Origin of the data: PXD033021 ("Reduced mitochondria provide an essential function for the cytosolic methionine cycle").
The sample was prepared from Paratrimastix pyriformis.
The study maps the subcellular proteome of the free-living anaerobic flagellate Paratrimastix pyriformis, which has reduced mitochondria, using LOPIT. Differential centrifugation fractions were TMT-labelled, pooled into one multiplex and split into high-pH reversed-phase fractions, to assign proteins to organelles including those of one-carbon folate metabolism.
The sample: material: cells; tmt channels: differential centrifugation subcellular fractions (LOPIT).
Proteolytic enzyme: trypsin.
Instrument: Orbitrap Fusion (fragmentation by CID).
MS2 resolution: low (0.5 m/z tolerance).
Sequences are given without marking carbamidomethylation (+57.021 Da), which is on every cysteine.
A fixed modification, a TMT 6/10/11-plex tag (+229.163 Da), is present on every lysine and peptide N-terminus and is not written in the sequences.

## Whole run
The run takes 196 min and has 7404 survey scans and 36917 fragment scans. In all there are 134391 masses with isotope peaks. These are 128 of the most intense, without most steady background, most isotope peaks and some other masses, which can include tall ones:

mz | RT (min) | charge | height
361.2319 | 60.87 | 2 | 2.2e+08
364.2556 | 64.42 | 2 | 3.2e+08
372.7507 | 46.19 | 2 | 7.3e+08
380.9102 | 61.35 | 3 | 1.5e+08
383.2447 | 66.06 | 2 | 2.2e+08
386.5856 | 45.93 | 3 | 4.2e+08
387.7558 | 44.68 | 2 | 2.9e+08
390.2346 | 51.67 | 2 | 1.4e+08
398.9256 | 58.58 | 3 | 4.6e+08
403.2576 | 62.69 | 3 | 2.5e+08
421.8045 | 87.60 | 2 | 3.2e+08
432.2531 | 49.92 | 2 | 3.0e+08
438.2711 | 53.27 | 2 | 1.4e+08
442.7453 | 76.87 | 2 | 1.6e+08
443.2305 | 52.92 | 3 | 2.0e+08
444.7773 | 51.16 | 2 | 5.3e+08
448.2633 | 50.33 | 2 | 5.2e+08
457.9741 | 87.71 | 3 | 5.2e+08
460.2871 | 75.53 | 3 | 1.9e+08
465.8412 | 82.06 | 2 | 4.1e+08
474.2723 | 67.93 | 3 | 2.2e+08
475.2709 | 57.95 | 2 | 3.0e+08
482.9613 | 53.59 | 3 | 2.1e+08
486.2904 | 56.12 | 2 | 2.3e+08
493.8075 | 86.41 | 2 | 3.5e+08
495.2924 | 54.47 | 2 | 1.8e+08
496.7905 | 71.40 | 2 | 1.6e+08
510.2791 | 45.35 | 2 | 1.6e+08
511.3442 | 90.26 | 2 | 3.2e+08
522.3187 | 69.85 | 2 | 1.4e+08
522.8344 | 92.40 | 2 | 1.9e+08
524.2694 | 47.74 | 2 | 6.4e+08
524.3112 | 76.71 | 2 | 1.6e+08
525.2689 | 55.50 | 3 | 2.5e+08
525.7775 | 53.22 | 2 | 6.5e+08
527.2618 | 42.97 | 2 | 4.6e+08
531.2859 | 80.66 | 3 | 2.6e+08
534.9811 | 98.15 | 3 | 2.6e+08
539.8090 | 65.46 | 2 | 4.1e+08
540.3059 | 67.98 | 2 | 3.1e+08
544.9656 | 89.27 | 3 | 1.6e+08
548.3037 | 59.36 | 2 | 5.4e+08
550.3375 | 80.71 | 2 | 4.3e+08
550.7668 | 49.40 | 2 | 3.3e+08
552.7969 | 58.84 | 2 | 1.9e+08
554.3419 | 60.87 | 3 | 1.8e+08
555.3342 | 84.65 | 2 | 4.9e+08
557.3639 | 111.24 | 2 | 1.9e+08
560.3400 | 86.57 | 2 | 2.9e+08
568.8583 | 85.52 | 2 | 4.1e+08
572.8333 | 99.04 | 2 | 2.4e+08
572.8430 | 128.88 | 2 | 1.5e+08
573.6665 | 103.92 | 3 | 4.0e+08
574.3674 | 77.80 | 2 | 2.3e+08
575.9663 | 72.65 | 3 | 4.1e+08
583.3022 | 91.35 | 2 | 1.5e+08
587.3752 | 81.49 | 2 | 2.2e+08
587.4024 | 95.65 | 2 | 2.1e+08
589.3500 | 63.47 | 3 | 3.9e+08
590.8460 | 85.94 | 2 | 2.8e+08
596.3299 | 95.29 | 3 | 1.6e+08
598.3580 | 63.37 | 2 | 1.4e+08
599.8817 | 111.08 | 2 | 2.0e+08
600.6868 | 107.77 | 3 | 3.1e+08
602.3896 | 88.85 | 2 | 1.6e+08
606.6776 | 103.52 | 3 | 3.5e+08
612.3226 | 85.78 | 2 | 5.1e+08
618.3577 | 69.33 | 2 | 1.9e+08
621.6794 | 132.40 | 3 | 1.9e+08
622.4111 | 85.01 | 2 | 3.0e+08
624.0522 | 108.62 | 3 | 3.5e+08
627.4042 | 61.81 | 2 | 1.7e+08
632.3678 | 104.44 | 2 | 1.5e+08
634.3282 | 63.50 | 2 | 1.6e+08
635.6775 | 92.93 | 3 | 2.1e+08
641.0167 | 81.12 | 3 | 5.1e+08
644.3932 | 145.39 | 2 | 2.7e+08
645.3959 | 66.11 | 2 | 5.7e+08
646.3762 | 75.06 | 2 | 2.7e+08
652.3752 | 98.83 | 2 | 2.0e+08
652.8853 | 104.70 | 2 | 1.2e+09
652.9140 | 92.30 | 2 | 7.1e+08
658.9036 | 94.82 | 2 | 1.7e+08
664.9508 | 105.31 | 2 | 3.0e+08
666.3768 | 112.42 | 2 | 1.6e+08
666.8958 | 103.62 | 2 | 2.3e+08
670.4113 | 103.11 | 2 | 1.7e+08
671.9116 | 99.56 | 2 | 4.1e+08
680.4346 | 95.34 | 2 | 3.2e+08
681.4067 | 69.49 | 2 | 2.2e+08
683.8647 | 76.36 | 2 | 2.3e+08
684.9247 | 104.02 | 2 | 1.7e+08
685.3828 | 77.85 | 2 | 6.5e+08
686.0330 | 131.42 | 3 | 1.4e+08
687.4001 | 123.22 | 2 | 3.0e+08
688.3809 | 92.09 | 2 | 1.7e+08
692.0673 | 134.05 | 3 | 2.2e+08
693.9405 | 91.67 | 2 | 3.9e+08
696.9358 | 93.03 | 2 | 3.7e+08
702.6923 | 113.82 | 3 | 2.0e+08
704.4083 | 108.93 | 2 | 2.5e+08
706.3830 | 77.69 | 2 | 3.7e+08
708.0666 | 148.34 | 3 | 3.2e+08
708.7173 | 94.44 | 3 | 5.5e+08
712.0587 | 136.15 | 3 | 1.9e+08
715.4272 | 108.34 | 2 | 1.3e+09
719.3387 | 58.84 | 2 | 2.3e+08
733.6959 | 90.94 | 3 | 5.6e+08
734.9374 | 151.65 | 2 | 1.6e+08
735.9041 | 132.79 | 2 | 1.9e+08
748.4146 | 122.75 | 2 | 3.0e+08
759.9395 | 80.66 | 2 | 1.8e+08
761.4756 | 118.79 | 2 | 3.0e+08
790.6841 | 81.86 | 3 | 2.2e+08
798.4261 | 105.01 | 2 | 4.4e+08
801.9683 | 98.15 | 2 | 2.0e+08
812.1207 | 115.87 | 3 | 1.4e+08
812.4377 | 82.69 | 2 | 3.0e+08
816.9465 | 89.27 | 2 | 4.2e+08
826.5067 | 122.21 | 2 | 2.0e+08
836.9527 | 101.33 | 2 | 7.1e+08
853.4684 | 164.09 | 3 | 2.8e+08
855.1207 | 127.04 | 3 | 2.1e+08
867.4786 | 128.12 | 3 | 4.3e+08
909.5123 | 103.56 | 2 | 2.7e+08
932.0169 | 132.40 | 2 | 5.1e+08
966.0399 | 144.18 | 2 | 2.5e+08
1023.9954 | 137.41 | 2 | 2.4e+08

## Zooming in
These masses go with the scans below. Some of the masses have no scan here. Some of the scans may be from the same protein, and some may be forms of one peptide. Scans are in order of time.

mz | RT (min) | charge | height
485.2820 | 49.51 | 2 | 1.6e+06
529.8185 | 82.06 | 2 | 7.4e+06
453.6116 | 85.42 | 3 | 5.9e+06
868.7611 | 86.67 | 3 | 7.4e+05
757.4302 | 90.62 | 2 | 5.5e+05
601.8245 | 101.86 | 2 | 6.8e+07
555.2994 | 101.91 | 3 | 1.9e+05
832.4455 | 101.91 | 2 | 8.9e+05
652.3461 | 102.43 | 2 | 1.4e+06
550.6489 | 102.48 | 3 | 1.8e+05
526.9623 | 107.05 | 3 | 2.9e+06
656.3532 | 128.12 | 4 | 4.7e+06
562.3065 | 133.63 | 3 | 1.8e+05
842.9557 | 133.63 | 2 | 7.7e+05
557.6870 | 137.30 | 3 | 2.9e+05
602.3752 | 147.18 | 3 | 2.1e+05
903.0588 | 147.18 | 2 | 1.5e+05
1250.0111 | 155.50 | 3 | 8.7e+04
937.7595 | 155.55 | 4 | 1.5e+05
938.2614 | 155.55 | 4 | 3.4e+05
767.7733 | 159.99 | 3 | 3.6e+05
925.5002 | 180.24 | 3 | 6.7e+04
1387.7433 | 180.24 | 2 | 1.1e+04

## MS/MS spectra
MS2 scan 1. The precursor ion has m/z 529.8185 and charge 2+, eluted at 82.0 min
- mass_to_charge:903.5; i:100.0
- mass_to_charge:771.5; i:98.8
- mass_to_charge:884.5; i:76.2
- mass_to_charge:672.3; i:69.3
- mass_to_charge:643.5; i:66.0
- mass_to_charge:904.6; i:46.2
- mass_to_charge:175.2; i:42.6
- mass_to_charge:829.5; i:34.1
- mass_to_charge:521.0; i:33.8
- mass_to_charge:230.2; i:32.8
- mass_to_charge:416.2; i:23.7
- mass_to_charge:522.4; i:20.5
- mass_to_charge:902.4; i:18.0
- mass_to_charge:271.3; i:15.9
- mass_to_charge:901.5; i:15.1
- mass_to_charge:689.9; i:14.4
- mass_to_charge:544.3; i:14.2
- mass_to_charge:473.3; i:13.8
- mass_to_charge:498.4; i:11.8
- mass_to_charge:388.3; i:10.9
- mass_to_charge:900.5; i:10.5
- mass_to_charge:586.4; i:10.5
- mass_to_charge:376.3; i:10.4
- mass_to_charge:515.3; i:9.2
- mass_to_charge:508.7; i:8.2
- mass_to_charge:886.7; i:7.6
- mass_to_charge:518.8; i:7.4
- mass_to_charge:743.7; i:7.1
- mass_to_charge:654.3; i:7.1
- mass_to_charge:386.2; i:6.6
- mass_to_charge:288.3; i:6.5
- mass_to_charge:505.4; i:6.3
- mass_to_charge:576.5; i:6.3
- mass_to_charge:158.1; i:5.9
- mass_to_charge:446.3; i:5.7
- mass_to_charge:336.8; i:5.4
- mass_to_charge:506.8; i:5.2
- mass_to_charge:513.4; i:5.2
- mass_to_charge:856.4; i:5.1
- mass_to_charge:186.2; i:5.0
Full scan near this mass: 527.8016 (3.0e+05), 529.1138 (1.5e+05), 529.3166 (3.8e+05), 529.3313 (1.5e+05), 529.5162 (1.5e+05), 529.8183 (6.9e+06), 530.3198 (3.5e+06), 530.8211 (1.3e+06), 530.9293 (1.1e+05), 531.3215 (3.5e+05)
Matched peaks: 175.2 y1; 288.3 y2; 515.3 y4; 586.4 y5; 643.5 y6; 416.2 b1; 473.3 b2; 544.3 b3; 672.3 b4; 771.5 b5; 884.5 b6; 158.1 y1-NH3; 271.3 y2-NH3; 654.3 b4-H2O; 388.3 a1; 521.0 prec-H2O²⁺
Putative peptide: WGAQVLR
How sure: strong, 95%

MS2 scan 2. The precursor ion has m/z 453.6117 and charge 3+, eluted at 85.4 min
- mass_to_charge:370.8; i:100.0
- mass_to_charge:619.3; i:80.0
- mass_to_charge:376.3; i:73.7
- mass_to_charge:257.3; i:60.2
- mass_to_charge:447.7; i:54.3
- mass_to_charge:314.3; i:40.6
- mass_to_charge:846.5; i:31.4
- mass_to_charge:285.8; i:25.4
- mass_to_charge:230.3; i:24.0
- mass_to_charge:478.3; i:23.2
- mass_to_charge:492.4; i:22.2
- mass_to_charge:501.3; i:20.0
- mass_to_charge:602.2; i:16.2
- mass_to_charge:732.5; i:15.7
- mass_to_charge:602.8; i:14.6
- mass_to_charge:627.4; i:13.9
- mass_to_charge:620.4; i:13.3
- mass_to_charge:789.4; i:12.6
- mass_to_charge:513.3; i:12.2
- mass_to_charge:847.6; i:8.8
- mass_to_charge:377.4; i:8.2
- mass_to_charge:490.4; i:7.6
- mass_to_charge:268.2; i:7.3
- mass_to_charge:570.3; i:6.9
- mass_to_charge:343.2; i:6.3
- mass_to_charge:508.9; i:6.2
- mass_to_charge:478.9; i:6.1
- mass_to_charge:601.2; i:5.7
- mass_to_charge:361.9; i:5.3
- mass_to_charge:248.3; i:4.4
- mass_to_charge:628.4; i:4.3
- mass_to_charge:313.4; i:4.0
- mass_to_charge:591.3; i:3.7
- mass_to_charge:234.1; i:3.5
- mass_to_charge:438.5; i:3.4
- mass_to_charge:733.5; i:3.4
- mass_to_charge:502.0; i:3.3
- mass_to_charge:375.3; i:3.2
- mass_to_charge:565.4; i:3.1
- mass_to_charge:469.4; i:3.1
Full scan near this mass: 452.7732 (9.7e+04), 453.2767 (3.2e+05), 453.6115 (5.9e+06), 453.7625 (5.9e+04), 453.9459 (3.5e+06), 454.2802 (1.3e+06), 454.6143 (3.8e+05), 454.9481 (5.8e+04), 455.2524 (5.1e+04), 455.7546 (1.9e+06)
Matched peaks: 376.3 y1; 513.3 y2; 257.3 y2²⁺; 570.3 y3; 285.8 y3²⁺; 627.4 y4; 314.3 y4²⁺; 370.8 y5²⁺; 508.9 y7²⁺; 343.2 b1; 490.4 b2; 619.3 b3; 732.5 b4; 789.4 b5; 846.5 b6; 492.4 b7²⁺; 591.3 a3; 447.7 prec-H2O³⁺; 377.4 y1 M+1; 620.4 b3 M+1; 628.4 y4 M+1; 733.5 b4 M+1; 847.6 b6 M+1
Putative peptide: IFELGGHK
How sure: very strong, 99%

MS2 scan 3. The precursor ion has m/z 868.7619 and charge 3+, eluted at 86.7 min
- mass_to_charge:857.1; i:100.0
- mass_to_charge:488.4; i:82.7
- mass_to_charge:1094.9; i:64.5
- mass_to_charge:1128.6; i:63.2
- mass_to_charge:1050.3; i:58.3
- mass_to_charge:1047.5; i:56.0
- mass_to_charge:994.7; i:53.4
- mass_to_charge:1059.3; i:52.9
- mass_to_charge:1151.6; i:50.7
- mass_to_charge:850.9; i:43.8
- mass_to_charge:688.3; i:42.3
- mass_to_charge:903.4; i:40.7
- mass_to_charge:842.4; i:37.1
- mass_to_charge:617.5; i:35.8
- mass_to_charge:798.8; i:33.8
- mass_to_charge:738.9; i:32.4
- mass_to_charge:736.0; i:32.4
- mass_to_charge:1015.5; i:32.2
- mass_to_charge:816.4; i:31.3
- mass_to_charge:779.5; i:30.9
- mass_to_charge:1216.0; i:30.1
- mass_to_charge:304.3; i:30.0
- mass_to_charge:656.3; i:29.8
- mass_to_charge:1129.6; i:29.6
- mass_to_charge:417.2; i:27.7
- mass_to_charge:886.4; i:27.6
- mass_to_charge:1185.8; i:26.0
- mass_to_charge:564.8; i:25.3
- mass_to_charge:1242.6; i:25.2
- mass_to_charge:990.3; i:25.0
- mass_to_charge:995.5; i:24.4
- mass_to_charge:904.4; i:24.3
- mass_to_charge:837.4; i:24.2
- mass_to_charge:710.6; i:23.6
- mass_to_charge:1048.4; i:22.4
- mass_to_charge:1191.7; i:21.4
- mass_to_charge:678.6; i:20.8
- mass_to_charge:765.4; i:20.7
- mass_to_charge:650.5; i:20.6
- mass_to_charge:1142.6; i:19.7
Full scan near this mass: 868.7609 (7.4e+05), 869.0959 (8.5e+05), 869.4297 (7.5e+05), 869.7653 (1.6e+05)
Matched peaks: 304.3 y2; 417.2 y3; 488.4 y4; 617.5 y5; 688.3 y6; 816.4 y7; 903.4 y8; 1047.5 y10; 1191.7 y12; 710.6 y16²⁺; 738.9 y17²⁺; 656.3 b4; 1015.5 b7; 1128.6 b8; 564.8 b8²⁺; 1242.6 b10; 650.5 b11²⁺; 678.6 b12²⁺; 736.0 b14²⁺; 779.5 b15²⁺; 994.7 b20²⁺; 1059.3 b21²⁺; 1094.9 b22²⁺; 1216.0 b24²⁺; 842.4 b17-H2O²⁺; 1050.3 b21-H2O²⁺; 886.4 b6 or y8-NH3; 904.4 y8 M+1; 1048.4 y10 M+1; 1129.6 b8 M+1
Putative peptide: QGQLTEELGGGGGGSGSSQAEALER
How sure: very strong, 99%

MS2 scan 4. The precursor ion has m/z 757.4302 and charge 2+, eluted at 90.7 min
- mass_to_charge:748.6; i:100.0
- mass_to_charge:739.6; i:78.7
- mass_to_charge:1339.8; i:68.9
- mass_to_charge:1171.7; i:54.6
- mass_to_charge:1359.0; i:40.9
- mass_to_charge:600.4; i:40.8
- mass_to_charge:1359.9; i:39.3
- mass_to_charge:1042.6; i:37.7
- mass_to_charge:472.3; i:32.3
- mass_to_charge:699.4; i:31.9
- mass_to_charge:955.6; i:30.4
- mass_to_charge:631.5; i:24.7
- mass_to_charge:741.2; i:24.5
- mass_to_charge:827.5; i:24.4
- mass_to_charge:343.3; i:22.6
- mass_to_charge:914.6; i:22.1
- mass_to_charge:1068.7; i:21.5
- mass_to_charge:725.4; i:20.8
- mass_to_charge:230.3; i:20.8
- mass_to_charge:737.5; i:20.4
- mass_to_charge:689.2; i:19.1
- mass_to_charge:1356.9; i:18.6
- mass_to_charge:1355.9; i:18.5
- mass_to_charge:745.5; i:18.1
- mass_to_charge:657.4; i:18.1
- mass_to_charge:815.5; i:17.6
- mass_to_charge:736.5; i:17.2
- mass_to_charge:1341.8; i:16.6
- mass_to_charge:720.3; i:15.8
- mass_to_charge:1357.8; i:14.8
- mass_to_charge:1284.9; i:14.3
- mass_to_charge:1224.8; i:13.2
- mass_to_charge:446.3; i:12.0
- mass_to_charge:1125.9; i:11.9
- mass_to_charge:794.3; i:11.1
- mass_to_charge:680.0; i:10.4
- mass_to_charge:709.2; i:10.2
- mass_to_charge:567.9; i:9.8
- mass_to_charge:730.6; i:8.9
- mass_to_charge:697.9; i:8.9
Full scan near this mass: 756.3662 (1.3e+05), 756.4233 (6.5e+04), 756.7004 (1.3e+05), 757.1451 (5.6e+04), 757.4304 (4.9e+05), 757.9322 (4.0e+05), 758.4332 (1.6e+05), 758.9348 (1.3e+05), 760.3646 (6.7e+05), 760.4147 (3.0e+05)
Matched peaks: 446.3 y4; 815.5 y7; 914.6 y8; 1042.6 y9; 1171.7 y10; 343.3 b1; 472.3 b2; 600.4 b3; 699.4 b4; 827.5 b5; 955.6 b6; 1068.7 b7; 1224.8 b9; 1339.8 b10; 748.6 prec-H2O²⁺
Putative peptide: LEQVQQLGVDR
How sure: very strong, 99%

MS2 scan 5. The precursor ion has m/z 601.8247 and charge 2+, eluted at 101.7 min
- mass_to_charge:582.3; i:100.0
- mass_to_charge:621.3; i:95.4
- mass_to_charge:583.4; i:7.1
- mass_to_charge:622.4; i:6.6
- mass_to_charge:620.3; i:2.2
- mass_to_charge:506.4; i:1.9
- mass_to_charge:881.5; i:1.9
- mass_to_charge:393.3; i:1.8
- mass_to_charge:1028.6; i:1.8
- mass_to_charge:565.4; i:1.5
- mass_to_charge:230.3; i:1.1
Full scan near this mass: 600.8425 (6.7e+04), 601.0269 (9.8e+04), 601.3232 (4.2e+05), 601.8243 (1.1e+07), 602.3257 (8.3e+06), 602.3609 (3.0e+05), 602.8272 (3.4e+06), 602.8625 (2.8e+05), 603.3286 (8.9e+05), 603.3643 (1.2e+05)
Matched peaks: 582.3 y4; 393.3 b1; 506.4 b2; 621.3 b3; 881.5 b5; 1028.6 b6; 583.4 y4 M+1; 622.4 b3 M+1
Putative peptide: YLDPYFR
How sure: very strong, 99%

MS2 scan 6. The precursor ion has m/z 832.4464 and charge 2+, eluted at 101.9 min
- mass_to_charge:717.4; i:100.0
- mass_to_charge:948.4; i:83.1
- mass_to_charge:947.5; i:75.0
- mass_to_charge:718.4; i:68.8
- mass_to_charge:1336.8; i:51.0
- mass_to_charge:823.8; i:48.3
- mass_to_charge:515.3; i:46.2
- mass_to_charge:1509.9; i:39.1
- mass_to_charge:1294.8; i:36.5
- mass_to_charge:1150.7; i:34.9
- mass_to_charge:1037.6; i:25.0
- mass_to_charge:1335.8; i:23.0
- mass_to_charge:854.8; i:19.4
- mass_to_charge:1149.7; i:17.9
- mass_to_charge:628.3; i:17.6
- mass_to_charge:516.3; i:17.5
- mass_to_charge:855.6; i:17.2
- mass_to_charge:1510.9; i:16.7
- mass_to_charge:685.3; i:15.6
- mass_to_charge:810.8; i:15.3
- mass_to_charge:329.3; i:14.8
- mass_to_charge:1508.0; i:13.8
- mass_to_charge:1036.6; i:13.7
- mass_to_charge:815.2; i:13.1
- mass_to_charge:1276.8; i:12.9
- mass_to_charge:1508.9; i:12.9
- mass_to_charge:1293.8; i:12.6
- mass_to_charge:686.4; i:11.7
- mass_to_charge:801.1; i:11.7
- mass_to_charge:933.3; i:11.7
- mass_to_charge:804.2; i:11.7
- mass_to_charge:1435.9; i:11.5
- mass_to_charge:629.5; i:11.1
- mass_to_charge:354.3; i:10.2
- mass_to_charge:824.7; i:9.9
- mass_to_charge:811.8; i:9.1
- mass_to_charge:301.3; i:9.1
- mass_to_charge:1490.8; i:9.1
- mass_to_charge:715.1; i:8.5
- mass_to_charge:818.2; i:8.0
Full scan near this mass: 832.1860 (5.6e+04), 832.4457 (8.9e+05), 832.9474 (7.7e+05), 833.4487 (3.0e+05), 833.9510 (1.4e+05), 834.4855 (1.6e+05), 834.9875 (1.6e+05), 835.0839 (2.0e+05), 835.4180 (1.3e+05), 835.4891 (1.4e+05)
Matched peaks: 717.4 y7; 1036.6 y10; 1149.7 y11; 1335.8 y13; 329.3 b1; 515.3 b3; 628.3 b4; 685.3 b5; 947.5 b7; 1293.8 b11; 354.3 y3-NH3; 301.3 a1; 823.8 prec-H2O²⁺; 516.3 b3 M+1
Putative peptide: VGELGFDTSSAPVR
How sure: strong, 90%

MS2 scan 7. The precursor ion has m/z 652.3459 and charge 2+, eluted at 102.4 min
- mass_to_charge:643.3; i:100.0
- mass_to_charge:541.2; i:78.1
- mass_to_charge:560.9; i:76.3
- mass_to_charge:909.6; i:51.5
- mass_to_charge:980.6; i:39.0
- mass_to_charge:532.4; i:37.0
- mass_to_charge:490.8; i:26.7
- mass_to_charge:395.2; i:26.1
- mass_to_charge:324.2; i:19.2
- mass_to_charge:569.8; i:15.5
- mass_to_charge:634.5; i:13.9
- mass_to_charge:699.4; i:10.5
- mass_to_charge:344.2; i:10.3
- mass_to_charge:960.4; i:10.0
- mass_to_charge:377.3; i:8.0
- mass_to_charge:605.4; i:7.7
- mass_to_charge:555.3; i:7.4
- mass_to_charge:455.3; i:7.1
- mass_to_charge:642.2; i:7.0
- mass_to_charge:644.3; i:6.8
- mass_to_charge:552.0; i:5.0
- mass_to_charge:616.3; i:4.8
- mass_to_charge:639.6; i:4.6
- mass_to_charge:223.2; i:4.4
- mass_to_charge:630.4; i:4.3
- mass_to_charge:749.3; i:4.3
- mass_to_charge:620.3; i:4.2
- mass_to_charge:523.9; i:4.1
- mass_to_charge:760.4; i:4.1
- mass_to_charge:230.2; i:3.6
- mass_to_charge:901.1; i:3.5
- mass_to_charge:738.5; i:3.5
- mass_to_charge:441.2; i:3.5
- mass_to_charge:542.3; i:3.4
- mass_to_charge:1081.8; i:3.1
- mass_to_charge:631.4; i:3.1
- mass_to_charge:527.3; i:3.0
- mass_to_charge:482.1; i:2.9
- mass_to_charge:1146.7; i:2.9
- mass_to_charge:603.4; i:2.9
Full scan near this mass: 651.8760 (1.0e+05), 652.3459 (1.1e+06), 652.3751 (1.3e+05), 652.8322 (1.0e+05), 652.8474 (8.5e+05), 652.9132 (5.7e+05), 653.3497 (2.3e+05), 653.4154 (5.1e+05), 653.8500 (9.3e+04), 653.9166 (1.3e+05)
Matched peaks: 223.2 y2; 324.2 y3; 395.2 y4; 605.4 y6; 749.3 y8; 960.4 y10; 344.2 b1; 441.2 b2; 555.3 b3; 642.2 b4; 699.4 b5; 909.6 b7; 980.6 b8; 377.3 y4-H2O; 527.3 a3; 643.3 prec-H2O²⁺
Putative peptide: NPNSGPIATGF
How sure: very strong, 99%

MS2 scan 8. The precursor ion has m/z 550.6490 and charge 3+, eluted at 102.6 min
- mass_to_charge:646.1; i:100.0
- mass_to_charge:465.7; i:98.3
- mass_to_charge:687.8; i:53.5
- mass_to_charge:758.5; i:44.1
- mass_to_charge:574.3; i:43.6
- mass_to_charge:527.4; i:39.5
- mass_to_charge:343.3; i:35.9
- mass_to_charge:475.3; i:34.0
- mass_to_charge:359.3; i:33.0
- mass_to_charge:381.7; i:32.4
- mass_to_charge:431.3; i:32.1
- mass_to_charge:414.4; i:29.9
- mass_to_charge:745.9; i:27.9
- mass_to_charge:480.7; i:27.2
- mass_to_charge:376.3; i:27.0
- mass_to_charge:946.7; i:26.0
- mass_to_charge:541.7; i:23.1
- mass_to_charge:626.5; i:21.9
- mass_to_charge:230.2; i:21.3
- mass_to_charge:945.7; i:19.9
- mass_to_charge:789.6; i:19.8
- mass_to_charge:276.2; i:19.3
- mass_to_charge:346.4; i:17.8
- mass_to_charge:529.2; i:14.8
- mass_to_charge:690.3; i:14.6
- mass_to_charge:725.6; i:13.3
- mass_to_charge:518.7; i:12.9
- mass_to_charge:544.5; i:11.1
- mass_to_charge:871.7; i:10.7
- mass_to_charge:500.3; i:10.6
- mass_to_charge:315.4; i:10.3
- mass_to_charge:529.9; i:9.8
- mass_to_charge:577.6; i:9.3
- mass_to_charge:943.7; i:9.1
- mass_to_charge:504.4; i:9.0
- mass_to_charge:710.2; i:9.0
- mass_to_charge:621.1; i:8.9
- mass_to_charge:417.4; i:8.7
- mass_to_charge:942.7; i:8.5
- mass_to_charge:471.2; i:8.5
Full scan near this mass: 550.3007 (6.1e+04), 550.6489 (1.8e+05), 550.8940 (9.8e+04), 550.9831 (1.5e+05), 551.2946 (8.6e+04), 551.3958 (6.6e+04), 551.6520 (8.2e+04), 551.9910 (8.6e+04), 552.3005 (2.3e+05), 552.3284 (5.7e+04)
Matched peaks: 276.2 y2; 504.4 y4; 690.3 y5; 789.6 y6; 346.4 b4²⁺; 381.7 b5²⁺; 431.3 b6²⁺; 574.3 b8²⁺; 687.8 b10²⁺; 480.7 y8²⁺ or b7²⁺
Putative peptide: PLHNAVVWLDTR
How sure: very strong, 99%

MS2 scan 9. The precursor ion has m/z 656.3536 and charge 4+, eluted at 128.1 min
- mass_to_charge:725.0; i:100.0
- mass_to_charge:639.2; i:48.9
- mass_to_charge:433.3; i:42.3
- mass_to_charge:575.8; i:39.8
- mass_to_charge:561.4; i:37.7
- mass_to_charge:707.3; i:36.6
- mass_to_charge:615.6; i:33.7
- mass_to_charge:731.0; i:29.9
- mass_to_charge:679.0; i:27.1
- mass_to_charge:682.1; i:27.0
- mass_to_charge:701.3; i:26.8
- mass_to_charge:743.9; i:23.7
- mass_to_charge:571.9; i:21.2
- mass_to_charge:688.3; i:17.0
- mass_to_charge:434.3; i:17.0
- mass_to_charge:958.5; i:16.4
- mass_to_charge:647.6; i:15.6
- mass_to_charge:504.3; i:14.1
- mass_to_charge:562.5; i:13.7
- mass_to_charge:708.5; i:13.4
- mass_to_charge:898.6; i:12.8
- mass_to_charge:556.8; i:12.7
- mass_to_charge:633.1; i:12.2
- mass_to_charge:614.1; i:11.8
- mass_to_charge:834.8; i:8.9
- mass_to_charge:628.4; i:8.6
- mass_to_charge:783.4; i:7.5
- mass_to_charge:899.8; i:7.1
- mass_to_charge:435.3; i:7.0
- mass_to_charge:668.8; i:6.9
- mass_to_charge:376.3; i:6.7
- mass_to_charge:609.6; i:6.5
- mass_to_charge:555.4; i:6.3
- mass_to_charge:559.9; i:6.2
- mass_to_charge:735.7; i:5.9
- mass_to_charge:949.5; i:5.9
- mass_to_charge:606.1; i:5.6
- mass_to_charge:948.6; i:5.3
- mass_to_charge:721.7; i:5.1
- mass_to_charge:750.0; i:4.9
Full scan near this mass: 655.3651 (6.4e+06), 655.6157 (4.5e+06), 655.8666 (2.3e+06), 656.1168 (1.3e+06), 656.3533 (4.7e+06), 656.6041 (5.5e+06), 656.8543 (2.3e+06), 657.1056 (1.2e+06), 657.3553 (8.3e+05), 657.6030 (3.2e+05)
Matched peaks: -
Putative peptide: unidentified

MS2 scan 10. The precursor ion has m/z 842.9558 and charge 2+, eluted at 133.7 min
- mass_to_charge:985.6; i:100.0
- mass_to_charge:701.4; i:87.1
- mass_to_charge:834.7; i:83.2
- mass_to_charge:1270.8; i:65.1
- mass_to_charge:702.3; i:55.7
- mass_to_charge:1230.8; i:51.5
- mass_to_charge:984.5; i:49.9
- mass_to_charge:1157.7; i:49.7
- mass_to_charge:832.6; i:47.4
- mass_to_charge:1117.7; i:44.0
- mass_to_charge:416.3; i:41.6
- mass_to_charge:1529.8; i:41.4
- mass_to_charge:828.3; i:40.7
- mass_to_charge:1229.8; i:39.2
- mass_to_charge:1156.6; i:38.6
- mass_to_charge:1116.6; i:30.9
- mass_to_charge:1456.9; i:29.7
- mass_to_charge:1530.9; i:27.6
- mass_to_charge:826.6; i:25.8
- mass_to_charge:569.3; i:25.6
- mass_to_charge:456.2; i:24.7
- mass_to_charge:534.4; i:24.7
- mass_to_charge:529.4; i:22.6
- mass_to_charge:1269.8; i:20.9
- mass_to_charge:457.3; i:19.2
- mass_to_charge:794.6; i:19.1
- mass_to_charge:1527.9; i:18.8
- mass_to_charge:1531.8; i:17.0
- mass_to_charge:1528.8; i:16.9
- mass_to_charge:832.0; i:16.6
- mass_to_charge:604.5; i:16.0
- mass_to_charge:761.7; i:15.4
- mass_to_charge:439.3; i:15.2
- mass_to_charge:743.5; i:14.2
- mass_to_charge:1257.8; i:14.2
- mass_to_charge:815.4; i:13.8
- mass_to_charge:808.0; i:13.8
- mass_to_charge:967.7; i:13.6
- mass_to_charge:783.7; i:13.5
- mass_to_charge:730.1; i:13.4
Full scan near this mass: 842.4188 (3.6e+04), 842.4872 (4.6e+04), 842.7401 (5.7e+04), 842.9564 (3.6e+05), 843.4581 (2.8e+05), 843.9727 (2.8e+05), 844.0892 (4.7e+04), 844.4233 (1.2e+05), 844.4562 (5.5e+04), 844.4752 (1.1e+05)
Matched peaks: 456.2 y4; 569.3 y5; 984.5 y9; 1156.6 y11; 1269.8 y12; 416.3 b1; 529.4 b2; 701.4 b4; 815.4 b5; 1116.6 b8; 1229.8 b9; 439.3 y4-NH3; 985.6 b7-H2O
Putative peptide: WLGDNMGLIPSPR
How sure: very strong, 99%

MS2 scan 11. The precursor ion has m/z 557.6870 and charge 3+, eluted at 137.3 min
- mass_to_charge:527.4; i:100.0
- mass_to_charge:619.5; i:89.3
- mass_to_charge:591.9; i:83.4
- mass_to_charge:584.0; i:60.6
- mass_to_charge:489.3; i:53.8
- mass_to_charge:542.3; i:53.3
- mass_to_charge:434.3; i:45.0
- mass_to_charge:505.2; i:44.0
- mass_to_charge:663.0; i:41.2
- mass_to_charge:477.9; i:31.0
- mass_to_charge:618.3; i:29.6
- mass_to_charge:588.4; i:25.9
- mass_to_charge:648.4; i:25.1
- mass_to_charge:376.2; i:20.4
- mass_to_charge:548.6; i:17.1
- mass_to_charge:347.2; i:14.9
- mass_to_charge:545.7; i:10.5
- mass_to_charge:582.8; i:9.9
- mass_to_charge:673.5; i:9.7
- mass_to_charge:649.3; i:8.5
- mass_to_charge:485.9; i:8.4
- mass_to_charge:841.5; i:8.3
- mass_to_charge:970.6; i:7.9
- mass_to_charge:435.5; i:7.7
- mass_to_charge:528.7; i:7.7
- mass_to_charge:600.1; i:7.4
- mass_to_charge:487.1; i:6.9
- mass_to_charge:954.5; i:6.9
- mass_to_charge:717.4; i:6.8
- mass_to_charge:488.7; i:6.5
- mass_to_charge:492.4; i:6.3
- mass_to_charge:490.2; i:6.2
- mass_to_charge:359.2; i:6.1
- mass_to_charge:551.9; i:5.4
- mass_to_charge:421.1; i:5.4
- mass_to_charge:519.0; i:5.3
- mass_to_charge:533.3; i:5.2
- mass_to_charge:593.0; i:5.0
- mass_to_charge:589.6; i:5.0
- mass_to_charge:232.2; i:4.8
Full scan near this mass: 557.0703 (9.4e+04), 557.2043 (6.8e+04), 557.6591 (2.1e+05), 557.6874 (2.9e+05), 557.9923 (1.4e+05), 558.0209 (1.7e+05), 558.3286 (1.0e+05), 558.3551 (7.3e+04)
Matched peaks: 376.2 y1; 489.3 y2; 588.4 y3; 970.6 b7; 485.9 b7²⁺; 542.3 b8²⁺; 591.9 b9²⁺; 648.4 b10²⁺; 359.2 y1-NH3; 533.3 b8-H2O²⁺; 582.8 b9-H2O²⁺; 551.9 prec-H2O³⁺; 490.2 y2 M+1; 589.6 y3 M+1
Putative peptide: LVDELNGLVIK
How sure: strong, 90%

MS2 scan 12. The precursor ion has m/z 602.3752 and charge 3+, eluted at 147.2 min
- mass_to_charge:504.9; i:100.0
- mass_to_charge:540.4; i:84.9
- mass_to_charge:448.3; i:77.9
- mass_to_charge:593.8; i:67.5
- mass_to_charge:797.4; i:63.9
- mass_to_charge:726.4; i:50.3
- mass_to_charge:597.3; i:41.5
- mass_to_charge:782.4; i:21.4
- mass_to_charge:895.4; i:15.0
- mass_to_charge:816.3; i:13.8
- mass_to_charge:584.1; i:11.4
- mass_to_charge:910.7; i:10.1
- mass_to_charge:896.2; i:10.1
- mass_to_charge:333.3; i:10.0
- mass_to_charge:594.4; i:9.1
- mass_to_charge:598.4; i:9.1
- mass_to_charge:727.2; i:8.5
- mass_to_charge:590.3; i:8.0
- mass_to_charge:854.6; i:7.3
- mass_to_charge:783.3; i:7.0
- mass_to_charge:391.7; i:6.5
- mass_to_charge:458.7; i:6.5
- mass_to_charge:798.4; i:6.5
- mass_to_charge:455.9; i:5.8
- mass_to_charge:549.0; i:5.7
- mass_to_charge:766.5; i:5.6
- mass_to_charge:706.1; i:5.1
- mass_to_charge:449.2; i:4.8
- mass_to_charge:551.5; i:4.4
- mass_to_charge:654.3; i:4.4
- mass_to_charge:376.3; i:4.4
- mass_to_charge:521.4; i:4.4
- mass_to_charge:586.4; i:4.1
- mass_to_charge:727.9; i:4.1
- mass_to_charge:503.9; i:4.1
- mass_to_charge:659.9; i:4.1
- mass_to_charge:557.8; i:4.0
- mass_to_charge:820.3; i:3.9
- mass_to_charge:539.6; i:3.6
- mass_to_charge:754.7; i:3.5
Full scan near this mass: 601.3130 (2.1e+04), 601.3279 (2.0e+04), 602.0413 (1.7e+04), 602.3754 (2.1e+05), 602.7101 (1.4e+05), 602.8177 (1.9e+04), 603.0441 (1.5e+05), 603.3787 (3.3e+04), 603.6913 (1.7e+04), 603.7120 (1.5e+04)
Matched peaks: 597.3 y5; 726.4 y6; 797.4 y7; 455.9 y8²⁺; 654.3 b4; 782.4 b6; 895.4 b7; 448.3 b7²⁺; 504.9 b8²⁺; 540.4 b9²⁺; 766.5 b13²⁺; 816.3 b14²⁺; 598.4 y5 M+1; 727.2 y6 M+1; 783.3 b6 M+1; 798.4 y7 M+1; 896.2 b7 M+1
Putative peptide: EVPVAGLLAEPILVR
How sure: very strong, 99%

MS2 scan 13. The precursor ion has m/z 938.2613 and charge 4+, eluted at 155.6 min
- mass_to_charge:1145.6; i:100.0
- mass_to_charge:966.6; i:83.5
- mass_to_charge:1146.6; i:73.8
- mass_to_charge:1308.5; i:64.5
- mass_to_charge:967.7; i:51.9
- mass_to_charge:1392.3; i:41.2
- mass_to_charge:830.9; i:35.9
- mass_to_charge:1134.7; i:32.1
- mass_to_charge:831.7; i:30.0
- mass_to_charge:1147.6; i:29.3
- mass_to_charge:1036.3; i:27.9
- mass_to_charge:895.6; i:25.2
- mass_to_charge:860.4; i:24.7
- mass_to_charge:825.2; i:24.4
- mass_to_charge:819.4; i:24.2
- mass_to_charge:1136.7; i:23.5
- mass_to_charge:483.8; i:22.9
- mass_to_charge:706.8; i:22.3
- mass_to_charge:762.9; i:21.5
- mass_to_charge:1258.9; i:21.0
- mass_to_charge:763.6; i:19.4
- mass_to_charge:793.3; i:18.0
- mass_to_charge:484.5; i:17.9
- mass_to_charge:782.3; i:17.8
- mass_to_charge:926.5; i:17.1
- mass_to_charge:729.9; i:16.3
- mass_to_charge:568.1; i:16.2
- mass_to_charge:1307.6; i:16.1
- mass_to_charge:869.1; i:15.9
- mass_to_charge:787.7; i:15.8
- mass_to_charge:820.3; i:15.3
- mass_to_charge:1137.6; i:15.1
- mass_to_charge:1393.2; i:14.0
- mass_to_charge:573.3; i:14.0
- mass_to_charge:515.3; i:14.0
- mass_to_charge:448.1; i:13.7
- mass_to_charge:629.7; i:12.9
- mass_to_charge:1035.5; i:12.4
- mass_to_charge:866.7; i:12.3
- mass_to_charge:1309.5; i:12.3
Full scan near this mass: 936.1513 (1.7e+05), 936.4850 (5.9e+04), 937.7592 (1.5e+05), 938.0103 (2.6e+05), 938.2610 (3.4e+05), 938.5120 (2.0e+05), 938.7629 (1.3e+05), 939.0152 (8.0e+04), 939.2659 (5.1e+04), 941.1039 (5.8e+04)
Matched peaks: 860.4 y8; 1145.6 y11; 573.3 y11²⁺; 1035.5 y21²⁺; 1136.7 y23²⁺; 1307.6 y27²⁺; 515.3 b2; 895.6 b6; 966.6 b7; 483.8 b7²⁺; 1134.7 b9; 967.7 b7 M+1; 1146.6 y11 M+1
Putative peptide: WVPLGLAPAPSSATTPSLATSAAILPSTPSTGTQNR via the M+2 peak
How sure: strong, 90%

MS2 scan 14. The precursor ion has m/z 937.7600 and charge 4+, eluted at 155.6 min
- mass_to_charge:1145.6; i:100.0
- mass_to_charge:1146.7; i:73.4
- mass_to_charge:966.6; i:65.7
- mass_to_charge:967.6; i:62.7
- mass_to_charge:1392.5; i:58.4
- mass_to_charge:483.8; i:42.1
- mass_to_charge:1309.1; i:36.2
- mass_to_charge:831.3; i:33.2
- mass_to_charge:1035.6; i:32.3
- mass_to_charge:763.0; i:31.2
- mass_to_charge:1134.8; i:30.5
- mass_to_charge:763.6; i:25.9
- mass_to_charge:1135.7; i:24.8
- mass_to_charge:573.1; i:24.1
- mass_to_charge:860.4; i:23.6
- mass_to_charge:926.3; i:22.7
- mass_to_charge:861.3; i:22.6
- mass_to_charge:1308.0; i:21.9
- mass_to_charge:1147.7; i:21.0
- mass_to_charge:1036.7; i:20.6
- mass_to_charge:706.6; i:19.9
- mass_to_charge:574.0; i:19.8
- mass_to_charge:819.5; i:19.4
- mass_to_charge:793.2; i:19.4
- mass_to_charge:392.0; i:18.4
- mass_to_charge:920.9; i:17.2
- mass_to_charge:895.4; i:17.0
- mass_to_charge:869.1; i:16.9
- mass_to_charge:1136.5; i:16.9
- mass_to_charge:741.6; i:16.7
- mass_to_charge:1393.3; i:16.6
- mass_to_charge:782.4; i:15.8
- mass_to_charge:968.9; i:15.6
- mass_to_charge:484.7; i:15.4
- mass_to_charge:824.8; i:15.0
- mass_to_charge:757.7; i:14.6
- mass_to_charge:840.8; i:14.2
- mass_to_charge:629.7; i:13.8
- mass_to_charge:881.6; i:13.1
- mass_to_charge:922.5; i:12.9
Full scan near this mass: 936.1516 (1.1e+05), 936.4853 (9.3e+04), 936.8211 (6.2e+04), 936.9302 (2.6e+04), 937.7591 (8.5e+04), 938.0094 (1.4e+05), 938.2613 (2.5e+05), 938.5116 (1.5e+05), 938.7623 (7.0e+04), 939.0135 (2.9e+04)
Matched peaks: 763.6 y7; 860.4 y8; 1145.6 y11; 757.7 y15²⁺; 1035.6 y21²⁺; 1308.0 y27²⁺; 782.4 b5; 392.0 b5²⁺; 895.4 b6; 966.6 b7; 483.8 b7²⁺; 1134.8 b9; 1135.7 b9 M+1; 1146.7 y11 M+1
Putative peptide: WVPLGLAPAPSSATTPSLATSAAILPSTPSTGTQNR
How sure: strong, 90%

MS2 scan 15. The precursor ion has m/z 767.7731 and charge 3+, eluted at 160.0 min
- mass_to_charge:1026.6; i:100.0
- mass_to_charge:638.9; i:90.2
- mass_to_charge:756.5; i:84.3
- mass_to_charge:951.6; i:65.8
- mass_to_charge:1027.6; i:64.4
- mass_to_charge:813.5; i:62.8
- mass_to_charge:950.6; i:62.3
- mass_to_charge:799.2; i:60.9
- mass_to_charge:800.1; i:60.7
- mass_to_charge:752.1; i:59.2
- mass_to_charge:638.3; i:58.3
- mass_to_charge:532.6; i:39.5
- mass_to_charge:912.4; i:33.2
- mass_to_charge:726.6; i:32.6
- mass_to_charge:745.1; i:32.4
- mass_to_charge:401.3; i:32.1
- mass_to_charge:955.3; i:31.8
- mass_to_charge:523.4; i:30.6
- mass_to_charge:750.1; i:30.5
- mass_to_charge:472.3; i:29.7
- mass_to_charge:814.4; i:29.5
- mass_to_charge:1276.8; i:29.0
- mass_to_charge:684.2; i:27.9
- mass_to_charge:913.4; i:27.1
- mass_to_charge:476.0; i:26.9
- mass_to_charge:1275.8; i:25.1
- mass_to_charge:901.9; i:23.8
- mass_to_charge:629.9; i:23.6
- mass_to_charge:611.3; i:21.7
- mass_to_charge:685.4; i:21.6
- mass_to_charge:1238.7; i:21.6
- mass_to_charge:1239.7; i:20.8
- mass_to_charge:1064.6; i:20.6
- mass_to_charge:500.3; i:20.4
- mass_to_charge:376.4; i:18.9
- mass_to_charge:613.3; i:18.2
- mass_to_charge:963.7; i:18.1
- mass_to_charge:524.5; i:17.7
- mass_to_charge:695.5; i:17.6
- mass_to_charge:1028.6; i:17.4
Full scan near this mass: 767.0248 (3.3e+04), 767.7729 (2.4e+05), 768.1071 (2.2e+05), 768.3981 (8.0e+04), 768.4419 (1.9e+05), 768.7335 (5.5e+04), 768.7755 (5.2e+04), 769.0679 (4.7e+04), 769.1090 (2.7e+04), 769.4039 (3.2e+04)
Matched peaks: 401.3 y3; 500.3 y4; 613.3 y5; 726.6 y6; 813.5 y7; 950.6 y8; 476.0 y8²⁺; 532.6 y9²⁺; 1275.8 y11; 638.3 y11²⁺; 695.5 y12²⁺; 752.1 y13²⁺; 472.3 b2; 684.2 b4; 912.4 b6; 1026.6 b7; 1238.7 b9; 745.1 b11²⁺; 901.9 b14²⁺; 1064.6 b17²⁺; 814.4 y7 M+1; 1027.6 b7 M+1; 1239.7 b9 M+1
Putative peptide: ELPDDINPDLHSLLVLLR
How sure: very strong, 99%

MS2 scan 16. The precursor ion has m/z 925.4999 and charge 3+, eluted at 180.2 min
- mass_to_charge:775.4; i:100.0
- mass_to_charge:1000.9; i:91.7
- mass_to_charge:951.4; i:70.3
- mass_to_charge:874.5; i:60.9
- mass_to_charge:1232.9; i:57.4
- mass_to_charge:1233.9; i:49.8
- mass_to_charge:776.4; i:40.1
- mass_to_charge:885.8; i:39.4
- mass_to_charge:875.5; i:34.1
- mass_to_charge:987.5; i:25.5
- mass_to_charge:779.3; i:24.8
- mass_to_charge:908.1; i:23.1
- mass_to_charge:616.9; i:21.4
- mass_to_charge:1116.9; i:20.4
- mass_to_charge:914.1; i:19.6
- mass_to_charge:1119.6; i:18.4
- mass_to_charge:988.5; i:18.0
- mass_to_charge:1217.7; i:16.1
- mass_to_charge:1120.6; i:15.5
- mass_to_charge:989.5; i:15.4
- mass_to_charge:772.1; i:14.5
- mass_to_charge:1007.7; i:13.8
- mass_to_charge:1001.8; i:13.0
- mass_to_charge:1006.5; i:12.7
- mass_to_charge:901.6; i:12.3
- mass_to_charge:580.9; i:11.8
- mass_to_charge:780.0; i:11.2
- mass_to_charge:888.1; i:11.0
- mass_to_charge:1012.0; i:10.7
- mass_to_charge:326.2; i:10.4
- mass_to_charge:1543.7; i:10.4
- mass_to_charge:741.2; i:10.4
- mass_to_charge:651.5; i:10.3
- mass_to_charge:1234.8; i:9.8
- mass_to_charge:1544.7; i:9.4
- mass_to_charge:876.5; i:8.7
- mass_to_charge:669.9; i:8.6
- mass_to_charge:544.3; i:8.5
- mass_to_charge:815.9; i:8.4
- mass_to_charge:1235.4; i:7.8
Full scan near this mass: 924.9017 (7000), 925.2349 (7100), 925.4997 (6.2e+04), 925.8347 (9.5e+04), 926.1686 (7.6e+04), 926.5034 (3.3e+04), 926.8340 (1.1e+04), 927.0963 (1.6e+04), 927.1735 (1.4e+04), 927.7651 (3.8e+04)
Matched peaks: 775.4 y7; 874.5 y8; 987.5 y9; 1217.7 y11; 772.1 y14²⁺; 1006.5 b6; 1119.6 b7; 1232.9 b8; 616.9 b8²⁺; 779.3 b11²⁺; 951.4 b14²⁺; 1000.9 b15²⁺; 776.4 y7 M+1; 875.5 y8 M+1; 1120.6 b7 M+1; 1233.9 b8 M+1
Putative peptide: EQNYLEILPEVTEIVPVADFAR
How sure: strong, 90%

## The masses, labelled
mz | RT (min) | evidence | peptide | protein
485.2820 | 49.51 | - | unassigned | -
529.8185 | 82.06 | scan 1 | WGAQVLR | Pre-mRNA-splicing factor ISY1 (A0ABQ8ULX5)
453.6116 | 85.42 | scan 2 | IFELGGHK | Pre-mRNA-splicing factor ISY1 (A0ABQ8ULX5)
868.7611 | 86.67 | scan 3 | QGQLTEELGGGGGGSGSSQAEALER | Intraflagellar Transport Protein 72/74 (A0ABQ8UAK9)
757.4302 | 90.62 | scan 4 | LEQVQQLGVDR | Nuclear export mediator factor NEMF (A0ABQ8U9C9)
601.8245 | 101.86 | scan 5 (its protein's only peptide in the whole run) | YLDPYFR | Receptor expression-enhancing protein 5/6 (A0ABQ8UJ66) (rests on one peptide)
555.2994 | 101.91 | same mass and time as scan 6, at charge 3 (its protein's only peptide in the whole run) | VGELGFDTSSAPVR | Condensin-2 complex subunit G2 (A0ABQ8UIQ1) (rests on one peptide)
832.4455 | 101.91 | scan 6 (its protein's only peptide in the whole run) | VGELGFDTSSAPVR | Condensin-2 complex subunit G2 (A0ABQ8UIQ1) (rests on one peptide)
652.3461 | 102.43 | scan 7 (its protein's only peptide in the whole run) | NPNSGPIATGF | MIP plasma membrane transporter (A0ABQ8UE09) (rests on one peptide)
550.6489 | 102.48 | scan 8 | PLHNAVVWLDTR | glycerol kinase (A0ABQ8UWV7)
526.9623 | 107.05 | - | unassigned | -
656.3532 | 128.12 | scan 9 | unassigned | -
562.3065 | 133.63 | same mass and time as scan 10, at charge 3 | WLGDNMGLIPSPR | glycerol kinase (A0ABQ8UWV7)
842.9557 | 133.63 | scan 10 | WLGDNMGLIPSPR | glycerol kinase (A0ABQ8UWV7)
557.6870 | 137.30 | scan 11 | LVDELNGLVIK | Intraflagellar Transport Protein 72/74 (A0ABQ8UAK9)
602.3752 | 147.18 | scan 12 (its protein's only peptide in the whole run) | EVPVAGLLAEPILVR | REJ domain (A0ABQ8UDE2) (rests on one peptide)
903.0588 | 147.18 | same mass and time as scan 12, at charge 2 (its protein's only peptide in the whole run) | EVPVAGLLAEPILVR | REJ domain (A0ABQ8UDE2) (rests on one peptide)
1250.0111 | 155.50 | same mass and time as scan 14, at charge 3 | WVPLGLAPAPSSATTPSLATSAAILPSTPSTGTQNR | Nuclear export mediator factor NEMF (A0ABQ8U9C9)
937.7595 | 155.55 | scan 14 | WVPLGLAPAPSSATTPSLATSAAILPSTPSTGTQNR | Nuclear export mediator factor NEMF (A0ABQ8U9C9)
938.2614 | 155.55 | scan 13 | WVPLGLAPAPSSATTPSLATSAAILPSTPSTGTQNR via the M+2 peak | Nuclear export mediator factor NEMF (A0ABQ8U9C9)
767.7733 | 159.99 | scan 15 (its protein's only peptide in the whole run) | ELPDDINPDLHSLLVLLR | Uncharacterized protein (A0ABQ8UKH9) (rests on one peptide)
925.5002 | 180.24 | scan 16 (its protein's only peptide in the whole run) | EQNYLEILPEVTEIVPVADFAR | HAD family phosphatase (A0ABQ8UVP1) (rests on one peptide)
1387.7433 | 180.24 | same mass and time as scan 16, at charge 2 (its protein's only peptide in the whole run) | EQNYLEILPEVTEIVPVADFAR | HAD family phosphatase (A0ABQ8UVP1) (rests on one peptide)

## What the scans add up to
- Scans 1 and 2: 2 peptides of Pre-mRNA-splicing factor ISY1 (PAPYR_3572, A0ABQ8ULX5). These scans cover residues 46-52 and 92-99 of its 306 residues.
- Scans 3 and 11: 2 peptides of Intraflagellar Transport Protein 72/74 (PAPYR_8455, A0ABQ8UAK9). These scans cover residues 29-53 and 265-275 of its 278 residues.
- Scans 4, 13 and 14: 2 peptides of Nuclear export mediator factor NEMF (PAPYR_11165, A0ABQ8U9C9). These scans cover residues 108-118 and 308-343 of its 1218 residues.
- Scans 8 and 10: 2 peptides of glycerol kinase (PAPYR_1216, A0ABQ8UWV7). These scans cover residues 97-108 and 319-331 of its 527 residues.